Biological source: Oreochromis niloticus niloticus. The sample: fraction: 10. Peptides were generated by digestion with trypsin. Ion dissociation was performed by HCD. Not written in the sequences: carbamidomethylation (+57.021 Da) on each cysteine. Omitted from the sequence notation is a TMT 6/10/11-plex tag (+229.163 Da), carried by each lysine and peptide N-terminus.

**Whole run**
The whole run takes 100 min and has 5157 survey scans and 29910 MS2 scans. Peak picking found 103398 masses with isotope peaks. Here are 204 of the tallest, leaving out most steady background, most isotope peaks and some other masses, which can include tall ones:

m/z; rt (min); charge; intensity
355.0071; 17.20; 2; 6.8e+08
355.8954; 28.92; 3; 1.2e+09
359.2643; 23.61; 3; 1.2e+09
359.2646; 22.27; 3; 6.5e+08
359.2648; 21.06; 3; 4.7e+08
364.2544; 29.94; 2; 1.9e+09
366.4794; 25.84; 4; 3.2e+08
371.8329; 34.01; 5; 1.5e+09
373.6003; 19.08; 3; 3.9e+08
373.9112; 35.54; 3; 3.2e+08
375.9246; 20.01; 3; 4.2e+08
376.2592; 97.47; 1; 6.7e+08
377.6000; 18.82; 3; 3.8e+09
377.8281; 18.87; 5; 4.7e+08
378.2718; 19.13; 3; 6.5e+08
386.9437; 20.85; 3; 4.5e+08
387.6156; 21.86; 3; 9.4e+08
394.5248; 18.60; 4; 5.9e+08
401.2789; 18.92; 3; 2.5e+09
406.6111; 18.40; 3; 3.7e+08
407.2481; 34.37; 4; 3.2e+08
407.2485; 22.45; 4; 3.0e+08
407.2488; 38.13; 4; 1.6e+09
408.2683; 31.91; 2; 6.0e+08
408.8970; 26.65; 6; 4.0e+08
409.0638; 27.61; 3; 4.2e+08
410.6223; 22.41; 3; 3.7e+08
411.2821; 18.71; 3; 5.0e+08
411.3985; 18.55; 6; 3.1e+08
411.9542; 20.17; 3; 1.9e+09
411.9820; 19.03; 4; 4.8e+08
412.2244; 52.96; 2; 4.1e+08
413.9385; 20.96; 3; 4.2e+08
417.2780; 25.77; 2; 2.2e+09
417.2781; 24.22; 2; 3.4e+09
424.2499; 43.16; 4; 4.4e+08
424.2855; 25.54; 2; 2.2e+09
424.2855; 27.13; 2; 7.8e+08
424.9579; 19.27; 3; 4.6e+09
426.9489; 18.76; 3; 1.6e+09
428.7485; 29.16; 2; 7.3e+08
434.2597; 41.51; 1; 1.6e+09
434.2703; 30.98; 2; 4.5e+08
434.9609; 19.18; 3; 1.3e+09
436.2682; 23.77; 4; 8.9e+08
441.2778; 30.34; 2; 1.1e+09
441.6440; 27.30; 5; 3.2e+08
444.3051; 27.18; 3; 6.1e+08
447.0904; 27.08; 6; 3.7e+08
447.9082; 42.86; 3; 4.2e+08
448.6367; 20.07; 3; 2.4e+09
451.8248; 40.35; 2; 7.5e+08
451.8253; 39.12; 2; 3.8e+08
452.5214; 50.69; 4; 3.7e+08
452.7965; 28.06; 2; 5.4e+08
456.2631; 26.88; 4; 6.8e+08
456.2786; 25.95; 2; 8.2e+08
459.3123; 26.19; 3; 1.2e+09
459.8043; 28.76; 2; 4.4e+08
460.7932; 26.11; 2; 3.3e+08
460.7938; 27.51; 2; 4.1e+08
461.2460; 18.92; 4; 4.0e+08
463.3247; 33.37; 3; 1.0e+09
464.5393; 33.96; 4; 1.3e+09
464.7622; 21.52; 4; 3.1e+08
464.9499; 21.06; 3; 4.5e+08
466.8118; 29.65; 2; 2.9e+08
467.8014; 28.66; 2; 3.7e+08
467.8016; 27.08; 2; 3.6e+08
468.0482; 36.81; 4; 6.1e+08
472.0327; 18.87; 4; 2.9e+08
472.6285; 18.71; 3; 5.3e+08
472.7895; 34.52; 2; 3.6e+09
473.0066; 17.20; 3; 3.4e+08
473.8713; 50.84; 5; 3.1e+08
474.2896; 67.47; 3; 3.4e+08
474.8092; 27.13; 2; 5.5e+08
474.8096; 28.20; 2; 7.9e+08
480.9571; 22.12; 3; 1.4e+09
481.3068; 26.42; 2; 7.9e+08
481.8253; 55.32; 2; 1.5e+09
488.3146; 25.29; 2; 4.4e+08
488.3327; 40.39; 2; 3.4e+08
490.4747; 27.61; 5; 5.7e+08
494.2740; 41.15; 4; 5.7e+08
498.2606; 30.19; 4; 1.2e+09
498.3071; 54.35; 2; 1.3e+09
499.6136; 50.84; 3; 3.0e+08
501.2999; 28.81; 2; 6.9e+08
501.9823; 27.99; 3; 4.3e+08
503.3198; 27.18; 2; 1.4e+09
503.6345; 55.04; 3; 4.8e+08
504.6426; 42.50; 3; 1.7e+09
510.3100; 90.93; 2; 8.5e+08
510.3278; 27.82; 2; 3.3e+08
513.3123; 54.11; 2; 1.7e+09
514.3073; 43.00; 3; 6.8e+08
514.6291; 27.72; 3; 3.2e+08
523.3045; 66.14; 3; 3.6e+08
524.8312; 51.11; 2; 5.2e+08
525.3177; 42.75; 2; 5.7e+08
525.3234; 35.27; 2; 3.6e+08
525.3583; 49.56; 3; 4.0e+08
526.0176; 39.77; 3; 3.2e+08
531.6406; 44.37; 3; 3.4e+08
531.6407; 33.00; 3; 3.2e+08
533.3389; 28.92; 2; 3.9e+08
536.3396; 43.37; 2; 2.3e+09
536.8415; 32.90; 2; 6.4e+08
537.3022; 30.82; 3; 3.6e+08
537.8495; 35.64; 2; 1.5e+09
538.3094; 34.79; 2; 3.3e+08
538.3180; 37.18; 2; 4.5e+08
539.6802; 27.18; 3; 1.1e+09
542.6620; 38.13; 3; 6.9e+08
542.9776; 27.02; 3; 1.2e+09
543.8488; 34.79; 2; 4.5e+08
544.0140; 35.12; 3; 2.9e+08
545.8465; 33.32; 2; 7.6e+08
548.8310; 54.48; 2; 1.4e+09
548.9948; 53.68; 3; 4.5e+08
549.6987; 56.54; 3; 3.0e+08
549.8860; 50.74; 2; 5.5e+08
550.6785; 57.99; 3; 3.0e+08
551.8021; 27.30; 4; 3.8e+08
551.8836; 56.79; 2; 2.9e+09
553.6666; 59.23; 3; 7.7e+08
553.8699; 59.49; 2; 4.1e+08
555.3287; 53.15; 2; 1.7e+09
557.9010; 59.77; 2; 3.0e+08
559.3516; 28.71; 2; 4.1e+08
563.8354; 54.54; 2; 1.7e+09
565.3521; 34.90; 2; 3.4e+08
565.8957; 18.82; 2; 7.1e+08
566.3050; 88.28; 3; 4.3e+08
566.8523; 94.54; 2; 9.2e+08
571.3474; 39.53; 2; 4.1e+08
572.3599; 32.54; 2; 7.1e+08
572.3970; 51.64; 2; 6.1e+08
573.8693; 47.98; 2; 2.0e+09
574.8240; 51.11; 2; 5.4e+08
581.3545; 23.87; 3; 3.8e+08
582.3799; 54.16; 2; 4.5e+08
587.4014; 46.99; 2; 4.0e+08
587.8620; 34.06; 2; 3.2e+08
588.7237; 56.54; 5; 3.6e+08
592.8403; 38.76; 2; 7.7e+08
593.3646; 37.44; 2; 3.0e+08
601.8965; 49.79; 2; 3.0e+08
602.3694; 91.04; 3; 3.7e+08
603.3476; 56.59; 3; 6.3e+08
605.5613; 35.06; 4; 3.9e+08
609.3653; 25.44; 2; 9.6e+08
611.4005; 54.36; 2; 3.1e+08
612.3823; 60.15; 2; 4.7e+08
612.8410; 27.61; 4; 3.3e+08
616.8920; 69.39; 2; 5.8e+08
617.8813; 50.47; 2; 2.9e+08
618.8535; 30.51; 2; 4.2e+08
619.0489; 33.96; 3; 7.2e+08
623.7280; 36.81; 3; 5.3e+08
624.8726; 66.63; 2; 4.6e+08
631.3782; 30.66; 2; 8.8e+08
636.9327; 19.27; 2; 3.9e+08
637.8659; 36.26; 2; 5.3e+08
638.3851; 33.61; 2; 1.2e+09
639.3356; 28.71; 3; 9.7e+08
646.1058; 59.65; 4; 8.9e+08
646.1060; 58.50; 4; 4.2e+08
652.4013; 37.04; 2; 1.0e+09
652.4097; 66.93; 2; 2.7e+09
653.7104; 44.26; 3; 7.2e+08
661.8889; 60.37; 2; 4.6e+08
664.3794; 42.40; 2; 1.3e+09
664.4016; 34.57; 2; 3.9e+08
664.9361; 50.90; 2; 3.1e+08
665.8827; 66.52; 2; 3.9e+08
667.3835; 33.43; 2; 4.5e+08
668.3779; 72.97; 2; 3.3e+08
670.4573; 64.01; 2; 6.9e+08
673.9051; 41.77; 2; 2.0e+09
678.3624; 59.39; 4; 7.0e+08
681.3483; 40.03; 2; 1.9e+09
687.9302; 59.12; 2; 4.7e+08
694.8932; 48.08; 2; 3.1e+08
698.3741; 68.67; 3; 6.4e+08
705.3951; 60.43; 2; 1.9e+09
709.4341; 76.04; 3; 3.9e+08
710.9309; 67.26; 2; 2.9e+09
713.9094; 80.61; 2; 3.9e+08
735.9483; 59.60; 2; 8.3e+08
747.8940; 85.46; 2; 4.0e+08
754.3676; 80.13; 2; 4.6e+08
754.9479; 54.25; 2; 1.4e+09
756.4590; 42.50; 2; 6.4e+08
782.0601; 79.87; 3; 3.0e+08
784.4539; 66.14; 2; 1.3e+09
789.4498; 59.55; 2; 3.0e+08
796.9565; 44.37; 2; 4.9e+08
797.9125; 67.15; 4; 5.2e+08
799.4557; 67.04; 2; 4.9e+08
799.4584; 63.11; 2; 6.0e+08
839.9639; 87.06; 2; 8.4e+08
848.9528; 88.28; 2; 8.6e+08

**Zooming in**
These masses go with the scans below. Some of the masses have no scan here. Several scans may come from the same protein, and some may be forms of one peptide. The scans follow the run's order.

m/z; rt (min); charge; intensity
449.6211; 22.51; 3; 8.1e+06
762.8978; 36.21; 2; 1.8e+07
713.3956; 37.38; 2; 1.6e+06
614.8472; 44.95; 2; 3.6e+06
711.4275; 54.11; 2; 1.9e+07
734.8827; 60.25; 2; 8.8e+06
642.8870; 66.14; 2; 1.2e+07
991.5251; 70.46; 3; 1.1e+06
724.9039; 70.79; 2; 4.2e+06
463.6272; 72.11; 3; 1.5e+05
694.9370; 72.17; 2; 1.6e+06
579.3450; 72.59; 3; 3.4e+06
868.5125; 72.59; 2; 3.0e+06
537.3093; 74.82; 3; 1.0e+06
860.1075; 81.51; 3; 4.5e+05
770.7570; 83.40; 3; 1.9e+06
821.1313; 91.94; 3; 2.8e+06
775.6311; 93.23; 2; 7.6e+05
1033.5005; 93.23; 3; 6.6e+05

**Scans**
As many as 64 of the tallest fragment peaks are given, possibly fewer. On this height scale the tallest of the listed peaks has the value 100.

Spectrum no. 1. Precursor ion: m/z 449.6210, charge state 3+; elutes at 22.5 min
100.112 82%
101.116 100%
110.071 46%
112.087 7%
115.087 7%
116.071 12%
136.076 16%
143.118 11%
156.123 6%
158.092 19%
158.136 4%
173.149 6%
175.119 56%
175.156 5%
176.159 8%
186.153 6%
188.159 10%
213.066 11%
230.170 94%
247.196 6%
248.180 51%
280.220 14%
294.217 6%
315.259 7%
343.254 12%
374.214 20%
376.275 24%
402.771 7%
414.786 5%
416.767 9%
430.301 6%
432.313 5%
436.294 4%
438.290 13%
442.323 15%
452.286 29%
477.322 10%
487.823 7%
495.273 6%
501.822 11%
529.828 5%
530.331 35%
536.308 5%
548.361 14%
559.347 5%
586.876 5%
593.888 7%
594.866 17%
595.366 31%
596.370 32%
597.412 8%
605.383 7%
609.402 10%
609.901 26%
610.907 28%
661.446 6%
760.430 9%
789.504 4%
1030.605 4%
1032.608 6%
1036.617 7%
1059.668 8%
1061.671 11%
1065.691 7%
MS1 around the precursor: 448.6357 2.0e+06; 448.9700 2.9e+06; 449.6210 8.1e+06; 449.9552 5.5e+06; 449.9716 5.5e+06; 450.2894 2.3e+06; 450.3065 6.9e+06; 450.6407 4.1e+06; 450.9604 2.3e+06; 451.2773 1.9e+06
Best candidate: KGSTAVGIR (prob. 99%)
Protein: Proteasome 20S subunit alpha 8 (PSMA8, I3JTN0)
Assignments: {"112.09": "imm R-NH3", "158.09": "y1-NH3", "175.12": "y1", "230.17": "tag ion", "294.22": "b1++", "416.77": "b4++", "452.29": "b5++", "501.82": "b6++", "530.33": "b7++", "586.88": "b8++", "760.43": "y8"}

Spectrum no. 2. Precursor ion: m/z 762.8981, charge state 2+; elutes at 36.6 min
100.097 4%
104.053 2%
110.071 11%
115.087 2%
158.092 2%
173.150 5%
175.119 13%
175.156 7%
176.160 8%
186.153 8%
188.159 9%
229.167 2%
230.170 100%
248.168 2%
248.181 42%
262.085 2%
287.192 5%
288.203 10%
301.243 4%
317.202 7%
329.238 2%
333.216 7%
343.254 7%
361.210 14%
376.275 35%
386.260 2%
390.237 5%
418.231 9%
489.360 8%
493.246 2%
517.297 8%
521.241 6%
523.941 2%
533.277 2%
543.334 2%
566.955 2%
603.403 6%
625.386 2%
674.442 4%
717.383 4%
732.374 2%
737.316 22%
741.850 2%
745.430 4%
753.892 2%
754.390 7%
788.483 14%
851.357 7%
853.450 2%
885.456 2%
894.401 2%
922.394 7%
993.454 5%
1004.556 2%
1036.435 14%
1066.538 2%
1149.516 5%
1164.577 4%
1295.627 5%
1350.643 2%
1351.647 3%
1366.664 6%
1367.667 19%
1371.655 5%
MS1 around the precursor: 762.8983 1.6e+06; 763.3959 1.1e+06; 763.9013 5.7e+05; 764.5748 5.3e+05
Best candidate: MCTDNANIK (prob. 99%)
Protein: Syntaxin binding protein 2 (STXBP2, I3J0C2)
Assignments: {"104.05": "imm M", "230.17": "tag ion", "333.22": "a1", "361.21": "b1", "376.28": "y1", "489.36": "y2", "493.25": "a2", "521.24": "b2", "603.40": "y3", "674.44": "y4", "737.32": "b4", "753.89": "precursor-H2O++", "754.39": "precursor-NH3++", "788.48": "y5", "851.36": "b5", "894.40": "a6", "922.39": "b6", "1004.56": "y7", "1036.44": "b7", "1149.52": "b8", "1164.58": "y8"}

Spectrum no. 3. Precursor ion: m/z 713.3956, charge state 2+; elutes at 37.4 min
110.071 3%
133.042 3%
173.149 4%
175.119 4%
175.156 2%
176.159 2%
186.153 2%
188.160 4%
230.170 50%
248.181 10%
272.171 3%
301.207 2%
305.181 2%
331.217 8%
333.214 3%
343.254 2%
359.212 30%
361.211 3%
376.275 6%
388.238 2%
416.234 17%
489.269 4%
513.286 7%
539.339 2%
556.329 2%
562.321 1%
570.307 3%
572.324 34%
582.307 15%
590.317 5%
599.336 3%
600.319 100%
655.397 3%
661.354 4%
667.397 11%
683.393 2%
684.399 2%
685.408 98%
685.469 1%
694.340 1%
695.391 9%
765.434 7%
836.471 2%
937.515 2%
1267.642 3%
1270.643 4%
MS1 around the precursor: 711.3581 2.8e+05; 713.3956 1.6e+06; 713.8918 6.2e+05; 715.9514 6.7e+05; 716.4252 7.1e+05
Best candidate: MQTAPEYK (prob. 90%)
Protein: Rho GTPase-activating protein 35 (arhgap35a, A0A669F944)
Assignments: {"230.17": "tag ion", "333.21": "a1", "361.21": "b1", "376.28": "y1", "489.27": "b2", "539.34": "y2", "562.32": "a3", "590.32": "b3", "661.35": "b4", "765.43": "y4", "836.47": "y5", "937.52": "y6"}

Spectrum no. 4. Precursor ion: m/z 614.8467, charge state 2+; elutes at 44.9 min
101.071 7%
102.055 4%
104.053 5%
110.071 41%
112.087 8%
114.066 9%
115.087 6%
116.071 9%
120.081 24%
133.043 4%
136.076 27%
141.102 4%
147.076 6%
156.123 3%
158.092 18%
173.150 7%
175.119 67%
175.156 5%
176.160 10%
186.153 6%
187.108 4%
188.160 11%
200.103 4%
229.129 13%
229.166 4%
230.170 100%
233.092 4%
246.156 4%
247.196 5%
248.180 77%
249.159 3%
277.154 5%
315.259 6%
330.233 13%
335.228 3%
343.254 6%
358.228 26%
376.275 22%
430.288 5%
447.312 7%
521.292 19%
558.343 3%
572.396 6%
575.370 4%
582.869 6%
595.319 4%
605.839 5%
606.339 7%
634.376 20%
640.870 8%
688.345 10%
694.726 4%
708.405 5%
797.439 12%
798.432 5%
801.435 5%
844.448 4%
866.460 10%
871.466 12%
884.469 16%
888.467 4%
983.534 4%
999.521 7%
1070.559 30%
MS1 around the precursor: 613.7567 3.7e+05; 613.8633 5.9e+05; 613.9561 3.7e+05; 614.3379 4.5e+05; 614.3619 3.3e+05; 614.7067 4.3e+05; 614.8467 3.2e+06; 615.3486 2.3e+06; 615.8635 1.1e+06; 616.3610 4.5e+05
Best candidate: QYLYSVAR (prob. 99%)
Protein: Isovaleryl-CoA dehydrogenase, mitochondrial (IVD, A0A669CVG8)
Assignments: {"101.07": "imm Q", "112.09": "imm R-NH3", "136.08": "imm Y", "158.09": "y1-NH3", "175.12": "y1", "229.13": "y2-NH3", "230.17": "tag ion", "246.16": "y2", "330.23": "a1", "358.23": "b1", "521.29": "b2", "595.32": "y5", "605.84": "precursor-H2O++", "606.34": "precursor-NH3++", "634.38": "b3", "708.41": "y6", "797.44": "b4", "866.46": "b5-H2O", "871.47": "y7", "884.47": "b5", "983.53": "b6"}

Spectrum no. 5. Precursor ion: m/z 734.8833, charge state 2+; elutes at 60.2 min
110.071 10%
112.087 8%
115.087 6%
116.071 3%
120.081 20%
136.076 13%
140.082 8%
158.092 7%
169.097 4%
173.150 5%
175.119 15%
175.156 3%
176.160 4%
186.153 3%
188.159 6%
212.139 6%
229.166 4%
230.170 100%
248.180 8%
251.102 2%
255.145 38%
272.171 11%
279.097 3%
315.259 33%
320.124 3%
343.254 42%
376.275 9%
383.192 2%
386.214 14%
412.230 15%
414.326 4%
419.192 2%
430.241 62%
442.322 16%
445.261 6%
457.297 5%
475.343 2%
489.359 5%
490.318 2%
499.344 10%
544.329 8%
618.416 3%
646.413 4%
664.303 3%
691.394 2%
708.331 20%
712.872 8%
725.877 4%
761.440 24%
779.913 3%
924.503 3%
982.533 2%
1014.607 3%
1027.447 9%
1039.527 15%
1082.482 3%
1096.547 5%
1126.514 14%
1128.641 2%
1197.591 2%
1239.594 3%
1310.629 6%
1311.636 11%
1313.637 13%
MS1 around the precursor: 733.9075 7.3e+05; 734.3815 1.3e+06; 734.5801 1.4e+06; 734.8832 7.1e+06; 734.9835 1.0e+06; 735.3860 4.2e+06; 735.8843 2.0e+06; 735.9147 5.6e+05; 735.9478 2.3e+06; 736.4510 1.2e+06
Best candidate: IVGFDYDGTPR (prob. 99%)
Protein: Proteasome 20S subunit alpha 8 (PSMA8, I3JTN0)
Assignments: {"112.09": "imm R-NH3", "120.08": "imm F", "136.08": "imm Y", "158.09": "y1-NH3", "175.12": "y1", "230.17": "tag ion", "251.10": "DY-CO internal", "255.15": "y2-NH3", "272.17": "y2", "279.10": "DY internal", "315.26": "a1", "320.12": "GFD internal", "343.25": "b1", "412.23": "y4-H2O", "414.33": "a2", "419.19": "VGFD internal", "430.24": "y4", "442.32": "b2", "499.34": "b3", "618.42": "a4", "646.41": "b4", "708.33": "y6", "725.88": "precursor-H2O++", "761.44": "b5", "924.50": "b6", "1027.45": "y9", "1039.53": "b7", "1096.55": "b8", "1126.51": "y10", "1197.59": "b9"}

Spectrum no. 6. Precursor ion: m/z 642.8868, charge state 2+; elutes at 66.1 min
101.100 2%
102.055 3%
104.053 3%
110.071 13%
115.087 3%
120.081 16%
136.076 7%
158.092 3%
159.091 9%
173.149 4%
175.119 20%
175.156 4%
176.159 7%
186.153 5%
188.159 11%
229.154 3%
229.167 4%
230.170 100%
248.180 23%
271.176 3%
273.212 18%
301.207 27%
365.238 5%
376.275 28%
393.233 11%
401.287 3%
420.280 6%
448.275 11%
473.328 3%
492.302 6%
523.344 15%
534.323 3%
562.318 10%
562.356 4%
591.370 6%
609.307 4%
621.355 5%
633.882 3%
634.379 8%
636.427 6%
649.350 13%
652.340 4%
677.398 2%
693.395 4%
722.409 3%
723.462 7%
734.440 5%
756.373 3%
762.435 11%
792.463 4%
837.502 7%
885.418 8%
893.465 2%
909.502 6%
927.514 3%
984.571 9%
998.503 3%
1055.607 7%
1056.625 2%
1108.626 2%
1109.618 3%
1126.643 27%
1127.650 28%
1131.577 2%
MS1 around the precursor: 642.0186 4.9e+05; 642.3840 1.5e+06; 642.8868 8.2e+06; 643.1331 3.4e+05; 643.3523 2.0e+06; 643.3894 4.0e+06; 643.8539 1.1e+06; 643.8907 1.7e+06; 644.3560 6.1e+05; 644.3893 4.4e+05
Best candidate: AFNSLFK (prob. 99%)
Protein: Isovaleryl-CoA dehydrogenase, mitochondrial (IVD, A0A669CVG8)
Assignments: {"120.08": "imm F", "230.17": "tag ion", "273.21": "a1", "301.21": "b1", "376.28": "y1", "420.28": "a2", "448.28": "b2", "523.34": "y2", "534.32": "a3", "562.32": "b3", "621.36": "a4", "633.88": "precursor-H2O++", "634.38": "precursor-NH3++", "636.43": "y3", "649.35": "b4", "723.46": "y4", "734.44": "a5", "762.44": "b5", "837.50": "y5", "909.50": "b6", "984.57": "y6"}

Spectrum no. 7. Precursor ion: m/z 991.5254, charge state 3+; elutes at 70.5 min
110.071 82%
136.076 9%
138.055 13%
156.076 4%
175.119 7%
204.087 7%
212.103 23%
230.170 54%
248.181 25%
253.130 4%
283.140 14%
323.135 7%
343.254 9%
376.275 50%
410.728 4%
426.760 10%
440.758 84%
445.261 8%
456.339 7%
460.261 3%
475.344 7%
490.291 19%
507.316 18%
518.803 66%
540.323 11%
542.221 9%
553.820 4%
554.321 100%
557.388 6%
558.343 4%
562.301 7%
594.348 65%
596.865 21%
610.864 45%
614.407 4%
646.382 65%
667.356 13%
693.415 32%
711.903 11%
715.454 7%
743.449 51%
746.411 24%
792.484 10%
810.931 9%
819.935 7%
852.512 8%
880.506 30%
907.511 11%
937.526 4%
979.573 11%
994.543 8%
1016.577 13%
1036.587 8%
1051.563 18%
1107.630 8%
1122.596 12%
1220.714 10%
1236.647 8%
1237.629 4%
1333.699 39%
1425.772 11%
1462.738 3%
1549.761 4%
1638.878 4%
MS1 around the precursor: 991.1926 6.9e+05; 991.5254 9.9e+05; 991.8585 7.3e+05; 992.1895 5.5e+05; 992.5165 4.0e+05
Best candidate: LLTGEHVGALAMSEPNAGSDVVSMK picked at isotope +1 (prob. 99%)
Protein: Isovaleryl-CoA dehydrogenase, mitochondrial (IVD, A0A669CVG8)
Assignments: {"110.07": "imm H", "212.10": "PN internal", "230.17": "tag ion", "283.14": "PNA internal", "343.25": "b1", "376.28": "y1", "440.76": "b6++", "456.34": "b2", "490.29": "b7++", "507.32": "y2", "518.80": "b8++", "542.22": "PNAGSD internal", "554.32": "b9++", "557.39": "b3", "594.35": "y3", "610.86": "b10++", "614.41": "b4", "646.38": "b11++", "667.36": "y11++", "693.42": "y4", "711.90": "b12++", "715.45": "a5", "743.45": "b5", "746.41": "b13-H2O++", "792.48": "y5", "810.93": "b14-H2O++", "819.94": "b14++", "852.51": "a6", "880.51": "b6", "907.51": "y6", "979.57": "b7", "994.54": "y7", "1036.59": "b8", "1051.56": "y8", "1107.63": "b9", "1122.60": "y9", "1220.71": "b10", "1236.65": "y10", "1333.70": "y11", "1462.74": "y12", "1549.76": "y13", "1638.88": "b14"}

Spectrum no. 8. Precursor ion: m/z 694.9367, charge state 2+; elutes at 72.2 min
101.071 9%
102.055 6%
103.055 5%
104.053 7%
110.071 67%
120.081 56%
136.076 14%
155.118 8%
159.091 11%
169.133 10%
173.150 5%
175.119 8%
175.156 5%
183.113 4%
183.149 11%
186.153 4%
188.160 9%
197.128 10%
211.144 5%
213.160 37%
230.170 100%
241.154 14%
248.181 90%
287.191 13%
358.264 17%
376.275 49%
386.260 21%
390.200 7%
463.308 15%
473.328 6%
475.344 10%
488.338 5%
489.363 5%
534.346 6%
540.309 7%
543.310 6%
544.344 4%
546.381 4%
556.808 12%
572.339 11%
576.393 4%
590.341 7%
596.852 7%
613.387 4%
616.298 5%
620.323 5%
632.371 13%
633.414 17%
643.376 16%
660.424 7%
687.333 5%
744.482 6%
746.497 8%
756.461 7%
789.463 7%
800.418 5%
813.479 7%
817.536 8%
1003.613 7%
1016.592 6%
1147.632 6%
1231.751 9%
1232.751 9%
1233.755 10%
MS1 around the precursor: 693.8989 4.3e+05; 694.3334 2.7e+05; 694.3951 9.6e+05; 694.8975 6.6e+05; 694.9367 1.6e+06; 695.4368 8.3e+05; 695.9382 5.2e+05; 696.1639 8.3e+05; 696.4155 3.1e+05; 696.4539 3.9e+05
Best candidate: GVWALGLSK (prob. 99%)
Protein: Tripartite motif containing 35-28 (trim35-28, I3JZW9)
Assignments: {"159.09": "imm W", "230.17": "tag ion", "287.19": "b1", "358.26": "a2", "376.28": "y1", "386.26": "b2", "463.31": "y2", "544.34": "a3", "572.34": "b3", "576.39": "y3", "633.41": "y4", "643.38": "b4", "746.50": "y5", "756.46": "b5", "813.48": "b6", "817.54": "y6", "1003.61": "y7"}

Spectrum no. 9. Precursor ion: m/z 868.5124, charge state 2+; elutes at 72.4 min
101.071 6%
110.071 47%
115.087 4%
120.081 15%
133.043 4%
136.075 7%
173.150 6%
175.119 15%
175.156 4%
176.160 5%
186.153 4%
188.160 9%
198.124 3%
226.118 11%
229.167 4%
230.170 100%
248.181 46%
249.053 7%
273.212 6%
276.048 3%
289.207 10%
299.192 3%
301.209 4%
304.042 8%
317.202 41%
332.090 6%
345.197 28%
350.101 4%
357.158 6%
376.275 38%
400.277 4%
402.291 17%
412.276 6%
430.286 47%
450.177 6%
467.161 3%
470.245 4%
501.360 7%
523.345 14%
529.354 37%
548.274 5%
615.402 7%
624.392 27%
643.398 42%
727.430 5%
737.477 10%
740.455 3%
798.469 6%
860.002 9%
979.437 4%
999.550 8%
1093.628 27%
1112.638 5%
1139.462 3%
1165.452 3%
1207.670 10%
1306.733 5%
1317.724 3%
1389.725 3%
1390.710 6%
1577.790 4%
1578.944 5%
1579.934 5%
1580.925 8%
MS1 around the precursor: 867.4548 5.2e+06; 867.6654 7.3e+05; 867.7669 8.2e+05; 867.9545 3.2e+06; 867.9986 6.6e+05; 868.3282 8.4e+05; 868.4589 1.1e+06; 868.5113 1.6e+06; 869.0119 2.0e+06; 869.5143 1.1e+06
Best candidate: SIVNPQMITFK (prob. 99%)
Protein: palmitoyl-protein hydrolase (LYPLA2, A0A669AXU7)
Assignments: {"101.07": "imm Q", "120.08": "imm F", "198.12": "PQ-CO internal", "226.12": "PQ internal", "230.17": "tag ion", "289.21": "a1", "317.20": "b1", "357.16": "PQM internal", "376.28": "y1", "402.29": "a2", "412.28": "b2-H2O", "430.29": "b2", "470.25": "PQMI internal", "501.36": "a3", "523.35": "y2", "529.35": "b3", "615.40": "a4", "624.39": "y3", "643.40": "b4", "737.48": "y4", "740.46": "b5", "860.00": "precursor-NH3++", "999.55": "b7", "1093.63": "y7", "1112.64": "b8", "1207.67": "y8", "1306.73": "y9"}

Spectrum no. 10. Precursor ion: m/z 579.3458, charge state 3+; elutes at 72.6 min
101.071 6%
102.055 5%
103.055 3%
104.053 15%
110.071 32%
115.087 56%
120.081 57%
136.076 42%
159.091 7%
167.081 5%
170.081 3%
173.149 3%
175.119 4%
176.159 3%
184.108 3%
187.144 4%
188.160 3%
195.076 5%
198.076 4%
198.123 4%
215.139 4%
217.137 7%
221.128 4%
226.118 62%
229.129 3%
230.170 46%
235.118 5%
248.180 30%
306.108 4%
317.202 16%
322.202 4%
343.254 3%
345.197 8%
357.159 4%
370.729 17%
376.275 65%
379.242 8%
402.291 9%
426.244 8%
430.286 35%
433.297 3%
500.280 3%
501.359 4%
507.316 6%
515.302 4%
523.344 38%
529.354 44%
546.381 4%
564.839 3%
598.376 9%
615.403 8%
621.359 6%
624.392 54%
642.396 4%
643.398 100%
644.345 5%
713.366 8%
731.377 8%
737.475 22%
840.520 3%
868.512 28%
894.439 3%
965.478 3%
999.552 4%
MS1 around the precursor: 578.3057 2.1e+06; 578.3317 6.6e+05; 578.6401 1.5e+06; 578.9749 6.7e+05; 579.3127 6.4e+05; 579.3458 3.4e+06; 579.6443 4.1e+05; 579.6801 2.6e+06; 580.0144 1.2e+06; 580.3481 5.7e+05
The same neutral mass as scan 9, in a different charge state and at about the same time. Recurring here: scan 9's b2, b3, b4, b7, y1, y2, y3 and y4.
Best candidate: SIVNPQMITFK (prob. 99%)
Protein: palmitoyl-protein hydrolase (LYPLA2, A0A669AXU7)
Assignments: {"101.07": "imm Q", "104.05": "imm M", "120.08": "imm F", "187.14": "IT-CO internal", "198.12": "PQ-CO internal", "215.14": "IT internal", "226.12": "PQ internal", "230.17": "tag ion", "317.20": "b1", "357.16": "PQM internal", "376.28": "y1", "402.29": "a2", "426.24": "y5-NH3++", "430.29": "b2", "501.36": "a3", "523.34": "y2", "529.35": "b3", "615.40": "a4", "624.39": "y3", "643.40": "b4", "737.48": "y4", "868.51": "b6", "999.55": "b7"}

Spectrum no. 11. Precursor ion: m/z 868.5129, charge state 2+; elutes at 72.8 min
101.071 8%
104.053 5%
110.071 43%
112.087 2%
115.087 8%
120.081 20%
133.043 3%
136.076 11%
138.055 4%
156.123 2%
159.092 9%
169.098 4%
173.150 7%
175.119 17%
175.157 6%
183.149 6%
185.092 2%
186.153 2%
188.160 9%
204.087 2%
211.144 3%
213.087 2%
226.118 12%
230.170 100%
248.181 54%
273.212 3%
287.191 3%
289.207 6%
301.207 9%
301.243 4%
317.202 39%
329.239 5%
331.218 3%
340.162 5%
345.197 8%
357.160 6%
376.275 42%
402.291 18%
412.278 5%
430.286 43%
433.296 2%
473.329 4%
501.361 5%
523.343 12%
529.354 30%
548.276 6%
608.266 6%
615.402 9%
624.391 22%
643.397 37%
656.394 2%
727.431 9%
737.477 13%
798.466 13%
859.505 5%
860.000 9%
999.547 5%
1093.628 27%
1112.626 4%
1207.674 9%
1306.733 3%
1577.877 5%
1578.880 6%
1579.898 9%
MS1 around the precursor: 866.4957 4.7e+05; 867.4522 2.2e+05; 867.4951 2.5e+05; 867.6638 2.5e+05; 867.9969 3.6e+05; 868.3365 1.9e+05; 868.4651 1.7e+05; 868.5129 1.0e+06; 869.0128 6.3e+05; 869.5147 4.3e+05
Same precursor as scan 9 and at about the same time. Recurring here: that scan's b8, y1, y2, y3, y4, y7, y8 and y9.
Best candidate: SIVNPQMITFK (prob. 99%)
Protein: palmitoyl-protein hydrolase (LYPLA2, A0A669AXU7)
Assignments: {"101.07": "imm Q", "104.05": "imm M", "120.08": "imm F", "226.12": "PQ internal", "230.17": "tag ion", "289.21": "a1", "317.20": "b1", "340.16": "NPQ internal", "357.16": "PQM internal", "376.28": "y1", "402.29": "a2", "412.28": "b2-H2O", "430.29": "b2", "501.36": "a3", "523.34": "y2", "529.35": "b3", "615.40": "a4", "624.39": "y3", "643.40": "b4", "737.48": "y4", "859.51": "precursor-H2O++", "860.00": "precursor-NH3++", "999.55": "b7", "1093.63": "y7", "1112.63": "b8", "1207.67": "y8", "1306.73": "y9"}

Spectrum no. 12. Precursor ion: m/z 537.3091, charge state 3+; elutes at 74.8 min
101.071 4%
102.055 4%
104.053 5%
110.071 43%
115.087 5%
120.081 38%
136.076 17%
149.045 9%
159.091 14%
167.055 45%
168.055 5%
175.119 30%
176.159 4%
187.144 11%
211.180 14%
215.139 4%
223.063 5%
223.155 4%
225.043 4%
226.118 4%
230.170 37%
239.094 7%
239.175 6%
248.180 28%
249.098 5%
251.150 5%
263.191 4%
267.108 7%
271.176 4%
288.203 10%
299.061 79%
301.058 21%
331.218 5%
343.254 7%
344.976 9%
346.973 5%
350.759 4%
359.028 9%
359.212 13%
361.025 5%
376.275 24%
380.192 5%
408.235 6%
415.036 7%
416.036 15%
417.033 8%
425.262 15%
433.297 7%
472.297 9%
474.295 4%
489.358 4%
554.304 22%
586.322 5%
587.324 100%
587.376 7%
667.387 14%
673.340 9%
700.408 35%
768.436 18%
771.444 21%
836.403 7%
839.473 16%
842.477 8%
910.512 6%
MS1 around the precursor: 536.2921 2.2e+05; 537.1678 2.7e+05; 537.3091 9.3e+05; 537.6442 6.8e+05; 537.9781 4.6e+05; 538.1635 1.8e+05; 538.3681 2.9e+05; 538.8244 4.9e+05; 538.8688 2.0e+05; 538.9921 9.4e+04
Best candidate: EIDIAATLEHLR (prob. 50%) / EIDIAATLEHIR (prob. 50%)
I/L variants: identical fragment masses.
Protein: Protein tyrosine phosphatase receptor type N2 (PTPRN2, A0A669CY54)
Assignments for the leading candidate: {"102.06": "imm E", "110.07": "imm H", "175.12": "y1", "187.14": "TL-CO internal", "215.14": "TL internal", "223.16": "HL-CO internal", "230.17": "tag ion", "249.10": "EH-H2O internal", "251.15": "HL internal", "267.11": "EH internal", "271.18": "y2-NH3", "288.20": "y2", "331.22": "a1", "359.21": "b1", "380.19": "LEH internal", "408.24": "y3-NH3", "425.26": "y3", "472.30": "b2", "554.30": "y4", "587.32": "b3", "667.39": "y5", "700.41": "b4", "768.44": "y6", "771.44": "b5", "839.47": "y7", "842.48": "b6", "910.51": "y8"}

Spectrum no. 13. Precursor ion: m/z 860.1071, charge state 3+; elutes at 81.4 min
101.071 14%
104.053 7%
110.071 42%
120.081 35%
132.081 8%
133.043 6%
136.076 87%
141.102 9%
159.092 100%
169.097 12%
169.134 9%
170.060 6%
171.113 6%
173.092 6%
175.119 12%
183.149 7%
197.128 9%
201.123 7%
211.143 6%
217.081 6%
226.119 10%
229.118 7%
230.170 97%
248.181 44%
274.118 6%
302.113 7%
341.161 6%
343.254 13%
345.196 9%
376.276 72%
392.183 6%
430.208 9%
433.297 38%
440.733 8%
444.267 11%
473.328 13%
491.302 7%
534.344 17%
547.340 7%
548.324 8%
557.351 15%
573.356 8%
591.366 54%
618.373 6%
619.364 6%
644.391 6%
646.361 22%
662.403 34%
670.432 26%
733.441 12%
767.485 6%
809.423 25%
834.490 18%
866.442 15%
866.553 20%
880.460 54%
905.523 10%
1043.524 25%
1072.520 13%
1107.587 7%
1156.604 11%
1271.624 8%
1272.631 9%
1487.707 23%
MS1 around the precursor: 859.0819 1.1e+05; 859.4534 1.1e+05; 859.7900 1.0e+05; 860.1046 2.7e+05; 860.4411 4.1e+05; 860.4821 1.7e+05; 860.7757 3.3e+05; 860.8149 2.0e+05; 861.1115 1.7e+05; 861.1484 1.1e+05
Best candidate: LSSEYAYLDTDWATAAGTGK (prob. 99%)
Protein: CD97 antigen (LOC100711582, I3KHI4)
Assignments: {"136.08": "imm Y", "159.09": "imm W", "173.09": "AT internal", "201.12": "LD-CO internal", "217.08": "SE internal", "229.12": "LD internal", "230.17": "tag ion", "274.12": "DW-CO internal", "302.11": "DW internal", "343.25": "b1", "376.28": "y1", "392.18": "YLD internal", "430.21": "WATA internal", "433.30": "y2", "534.34": "y3", "573.36": "y4-H2O", "591.37": "y4", "644.39": "y5-H2O", "646.36": "b4", "662.40": "y5", "733.44": "y6", "809.42": "b5", "834.49": "y7", "880.46": "b6", "905.52": "y8", "1043.52": "b7", "1156.60": "b8", "1271.62": "b9", "1272.63": "b9 M+1", "1487.71": "b11"}

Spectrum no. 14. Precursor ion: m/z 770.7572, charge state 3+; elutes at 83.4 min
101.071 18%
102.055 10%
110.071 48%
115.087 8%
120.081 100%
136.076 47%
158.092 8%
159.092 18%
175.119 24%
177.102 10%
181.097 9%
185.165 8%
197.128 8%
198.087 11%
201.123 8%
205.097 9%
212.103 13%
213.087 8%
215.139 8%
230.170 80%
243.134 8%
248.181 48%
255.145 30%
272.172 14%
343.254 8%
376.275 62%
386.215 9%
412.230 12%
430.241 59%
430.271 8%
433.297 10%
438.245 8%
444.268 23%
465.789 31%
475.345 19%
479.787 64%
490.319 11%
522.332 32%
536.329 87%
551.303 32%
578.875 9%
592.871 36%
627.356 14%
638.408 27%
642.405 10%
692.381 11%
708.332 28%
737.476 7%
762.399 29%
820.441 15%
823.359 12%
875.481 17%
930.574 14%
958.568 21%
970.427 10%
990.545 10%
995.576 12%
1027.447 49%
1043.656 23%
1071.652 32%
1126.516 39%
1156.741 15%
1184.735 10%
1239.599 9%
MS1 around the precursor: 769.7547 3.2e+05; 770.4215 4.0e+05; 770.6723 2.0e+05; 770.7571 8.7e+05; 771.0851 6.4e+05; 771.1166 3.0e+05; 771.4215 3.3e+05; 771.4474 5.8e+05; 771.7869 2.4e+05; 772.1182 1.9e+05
Compared with scan 5, the neutral mass is about 841.50 Da heavier. Shared peaks include scan 5's y1, y2, y4, y6, y9 and y10. Shifted by that mass: that scan's b1 to 1184.74 (b9 here).
Best candidate: RPFGISALIVGFDYDGTPR (prob. 90%)
Protein: Proteasome 20S subunit alpha 8 (PSMA8, I3JTN0)
Assignments: {"120.08": "imm F", "136.08": "imm Y", "158.09": "y1-NH3", "175.12": "y1", "177.10": "FG-CO internal", "201.12": "IS internal", "205.10": "FG internal", "230.17": "tag ion", "255.15": "y2-NH3", "272.17": "y2", "412.23": "y4-H2O", "430.24": "y4", "444.27": "b6++", "479.79": "b7++", "536.33": "b8++", "592.87": "b9++", "642.41": "b10++", "708.33": "y6", "823.36": "y7", "930.57": "a7", "958.57": "b7", "970.43": "y8", "1027.45": "y9", "1043.66": "a8", "1071.65": "b8", "1126.52": "y10", "1156.74": "a9", "1184.74": "b9", "1239.60": "y11"}

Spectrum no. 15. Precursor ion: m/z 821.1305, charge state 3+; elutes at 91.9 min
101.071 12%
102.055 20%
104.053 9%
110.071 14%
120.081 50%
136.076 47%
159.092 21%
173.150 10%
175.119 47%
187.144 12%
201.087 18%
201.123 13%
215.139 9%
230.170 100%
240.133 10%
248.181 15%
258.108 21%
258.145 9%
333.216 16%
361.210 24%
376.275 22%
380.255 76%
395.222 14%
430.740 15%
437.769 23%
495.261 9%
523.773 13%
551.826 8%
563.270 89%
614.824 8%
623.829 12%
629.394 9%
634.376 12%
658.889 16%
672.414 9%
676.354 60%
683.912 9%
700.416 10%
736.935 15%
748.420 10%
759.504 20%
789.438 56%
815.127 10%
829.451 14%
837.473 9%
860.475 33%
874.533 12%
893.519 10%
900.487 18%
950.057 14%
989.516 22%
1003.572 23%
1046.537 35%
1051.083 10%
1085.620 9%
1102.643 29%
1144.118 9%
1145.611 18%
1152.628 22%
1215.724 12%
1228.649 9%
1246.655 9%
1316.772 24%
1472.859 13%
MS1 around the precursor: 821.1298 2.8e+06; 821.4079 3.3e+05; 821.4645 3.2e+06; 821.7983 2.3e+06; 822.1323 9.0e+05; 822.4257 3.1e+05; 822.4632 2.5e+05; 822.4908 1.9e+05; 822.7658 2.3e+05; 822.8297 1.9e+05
Best candidate: MSDILAEGVTIVEDINKR (prob. 99%)
Protein: Syntaxin binding protein 2 (STXBP2, I3J0C2)
Assignments: {"102.06": "imm E", "104.05": "imm M", "175.12": "y1", "187.14": "TI-CO internal", "201.09": "AE internal", "201.12": "VT internal", "215.14": "TI internal", "230.17": "tag ion", "240.13": "GVT-H2O internal", "258.11": "AEG internal", "258.15": "GVT internal", "333.22": "a1", "361.21": "b1", "380.26": "y4++", "437.77": "y5++", "551.83": "y7++", "563.27": "b3", "629.39": "y3-NH3", "658.89": "y9++", "676.35": "b4", "700.42": "DINK internal", "736.94": "y11++", "759.50": "y4", "789.44": "b5", "815.13": "precursor-H2O+++", "860.48": "b6", "874.53": "y5", "893.52": "y14++", "950.06": "y15++", "989.52": "b7", "1003.57": "y6", "1046.54": "b8", "1051.08": "y17++", "1085.62": "y7-NH3", "1102.64": "y7", "1145.61": "b9", "1215.72": "y8", "1228.65": "b10-H2O", "1246.66": "b10", "1316.77": "y9", "1472.86": "y11"}

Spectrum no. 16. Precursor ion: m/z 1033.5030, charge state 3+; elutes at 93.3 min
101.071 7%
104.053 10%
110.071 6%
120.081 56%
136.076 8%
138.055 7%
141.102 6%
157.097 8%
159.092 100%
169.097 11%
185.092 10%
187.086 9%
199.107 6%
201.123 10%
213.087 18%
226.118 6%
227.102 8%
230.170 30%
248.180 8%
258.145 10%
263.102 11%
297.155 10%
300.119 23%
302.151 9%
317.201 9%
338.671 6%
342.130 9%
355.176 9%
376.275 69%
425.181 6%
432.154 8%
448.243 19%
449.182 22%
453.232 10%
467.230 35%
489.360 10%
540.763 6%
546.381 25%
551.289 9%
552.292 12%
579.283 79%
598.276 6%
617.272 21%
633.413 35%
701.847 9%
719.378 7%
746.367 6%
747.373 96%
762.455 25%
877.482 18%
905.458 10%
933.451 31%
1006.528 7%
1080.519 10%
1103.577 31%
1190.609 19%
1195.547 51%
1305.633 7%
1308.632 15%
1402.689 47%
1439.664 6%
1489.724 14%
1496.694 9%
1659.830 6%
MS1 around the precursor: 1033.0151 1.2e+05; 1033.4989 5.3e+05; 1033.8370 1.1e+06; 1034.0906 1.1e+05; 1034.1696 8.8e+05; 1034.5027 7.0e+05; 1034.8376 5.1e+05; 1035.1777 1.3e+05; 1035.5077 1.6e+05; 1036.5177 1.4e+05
Best candidate: SMMPAWFDLMGLSPDSPEDESGIK (prob. 99%)
Protein: palmitoyl-protein hydrolase (LYPLA2, A0A669AXU7)
Assignments: {"104.05": "imm M", "120.08": "imm F", "141.10": "PA-CO internal", "157.10": "SP-CO internal", "159.09": "imm W", "169.10": "PA internal", "185.09": "SP internal", "199.11": "PE-CO internal", "201.12": "LS internal", "213.09": "PD internal", "227.10": "PE internal", "230.17": "tag ion", "258.15": "GLS internal", "263.10": "FD internal", "300.12": "SPD internal", "302.15": "LMG internal", "317.20": "b1", "342.13": "PED internal", "355.18": "PAW internal", "376.28": "y1", "448.24": "b2", "449.18": "WFD internal", "489.36": "y2", "546.38": "y3", "551.29": "a3", "552.29": "y8++", "579.28": "b3", "617.27": "PAWFD internal", "633.41": "y4", "701.85": "y11++", "719.38": "a5", "747.37": "b5", "762.46": "y5", "877.48": "y6", "905.46": "a6", "933.45": "b6", "1006.53": "y7", "1080.52": "b7", "1103.58": "y8", "1190.61": "y9", "1195.55": "b8", "1305.63": "y10", "1308.63": "b9", "1402.69": "y11", "1439.66": "b10", "1489.72": "y12", "1496.69": "b11", "1659.83": "y14"}

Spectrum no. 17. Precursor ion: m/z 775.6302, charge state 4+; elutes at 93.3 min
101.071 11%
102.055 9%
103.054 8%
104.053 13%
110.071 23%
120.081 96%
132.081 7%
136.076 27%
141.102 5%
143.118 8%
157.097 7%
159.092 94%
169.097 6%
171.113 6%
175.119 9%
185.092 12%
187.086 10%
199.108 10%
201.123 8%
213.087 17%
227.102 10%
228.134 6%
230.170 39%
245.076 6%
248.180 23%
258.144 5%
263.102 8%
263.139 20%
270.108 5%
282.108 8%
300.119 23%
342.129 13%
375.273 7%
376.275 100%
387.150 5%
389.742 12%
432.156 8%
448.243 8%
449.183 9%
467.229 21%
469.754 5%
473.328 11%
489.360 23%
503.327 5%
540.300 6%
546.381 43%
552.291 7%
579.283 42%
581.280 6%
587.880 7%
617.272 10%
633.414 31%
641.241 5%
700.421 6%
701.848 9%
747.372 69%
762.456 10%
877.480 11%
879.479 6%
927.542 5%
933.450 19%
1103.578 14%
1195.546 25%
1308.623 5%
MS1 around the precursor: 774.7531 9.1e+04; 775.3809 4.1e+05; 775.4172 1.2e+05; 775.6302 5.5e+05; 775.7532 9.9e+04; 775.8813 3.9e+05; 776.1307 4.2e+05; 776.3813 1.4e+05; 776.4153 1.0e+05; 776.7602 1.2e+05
Best candidate: SMMPAWFDLMGLSPDSPEDESGIK picked at isotope +1 (prob. 99%)
Protein: palmitoyl-protein hydrolase (LYPLA2, A0A669AXU7)
Assignments: {"102.06": "imm E", "104.05": "imm M", "120.08": "imm F", "141.10": "PA-CO internal", "143.12": "GL-CO internal", "157.10": "SP-CO internal", "159.09": "imm W", "169.10": "PA internal", "171.11": "GL internal", "185.09": "SP internal", "199.11": "PE-CO internal", "201.12": "LS internal", "213.09": "PD internal", "227.10": "PE internal", "230.17": "tag ion", "245.08": "ED internal", "258.14": "GLS internal", "263.10": "FD internal", "282.11": "SPD-H2O internal", "300.12": "SPD internal", "342.13": "PED internal", "376.28": "y1", "387.15": "SPDS internal", "448.24": "b2", "449.18": "WFD internal", "489.36": "y2", "546.38": "y3", "552.29": "y8++", "579.28": "b3", "617.27": "PAWFD internal", "633.41": "y4", "641.24": "PDSPED internal", "701.85": "y11++", "747.37": "b5", "762.46": "y5", "877.48": "y6", "933.45": "b6", "1103.58": "y8", "1195.55": "b8", "1308.62": "b9"}

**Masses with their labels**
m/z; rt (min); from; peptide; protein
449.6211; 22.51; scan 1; KGSTAVGIR; PSMA8
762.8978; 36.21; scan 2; MCTDNANIK; STXBP2
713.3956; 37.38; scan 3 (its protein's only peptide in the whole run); MQTAPEYK; arhgap35a (rests on one peptide)
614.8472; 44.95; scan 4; QYLYSVAR; IVD
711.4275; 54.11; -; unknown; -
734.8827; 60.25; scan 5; IVGFDYDGTPR; PSMA8
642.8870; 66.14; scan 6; AFNSLFK; IVD
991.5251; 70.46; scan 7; LLTGEHVGALAMSEPNAGSDVVSMK picked at isotope +1; IVD
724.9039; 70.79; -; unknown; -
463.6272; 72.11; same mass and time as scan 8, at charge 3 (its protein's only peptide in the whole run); GVWALGLSK; trim35-28 (rests on one peptide)
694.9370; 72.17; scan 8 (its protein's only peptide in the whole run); GVWALGLSK; trim35-28 (rests on one peptide)
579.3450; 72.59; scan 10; SIVNPQMITFK; LYPLA2
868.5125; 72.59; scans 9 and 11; SIVNPQMITFK; LYPLA2
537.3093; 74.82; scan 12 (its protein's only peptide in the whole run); EIDIAATLEHLR (I or L uncertain); PTPRN2 (rests on one peptide)
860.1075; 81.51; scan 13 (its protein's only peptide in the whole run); LSSEYAYLDTDWATAAGTGK; CD97 antigen (I3KHI4) (rests on one peptide)
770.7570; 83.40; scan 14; RPFGISALIVGFDYDGTPR; PSMA8
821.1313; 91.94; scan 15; MSDILAEGVTIVEDINKR; STXBP2
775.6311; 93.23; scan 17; SMMPAWFDLMGLSPDSPEDESGIK picked at isotope +1; LYPLA2
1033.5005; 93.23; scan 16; SMMPAWFDLMGLSPDSPEDESGIK; LYPLA2

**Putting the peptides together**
- Scans 1, 5 and 14: 3 peptides of Proteasome 20S subunit alpha 8 (PSMA8, I3JTN0). These scans cover residues 49-57 and 146-164 of its 270 residues.
- Scans 2 and 15: 2 peptides of Syntaxin binding protein 2 (STXBP2, I3J0C2). These scans cover residues 47-64 and 315-323 of its 592 residues.
- Scans 4, 6 and 7: 3 peptides of Isovaleryl-CoA dehydrogenase, mitochondrial (IVD, A0A669CVG8). These scans cover residues 149-173, 332-339 and 411-417 of its 417 residues.
- Scans 9, 10, 11, 16 and 17: 2 peptides of palmitoyl-protein hydrolase (LYPLA2, A0A669AXU7). These scans cover residues 70-93 and 192-202 of its 240 residues.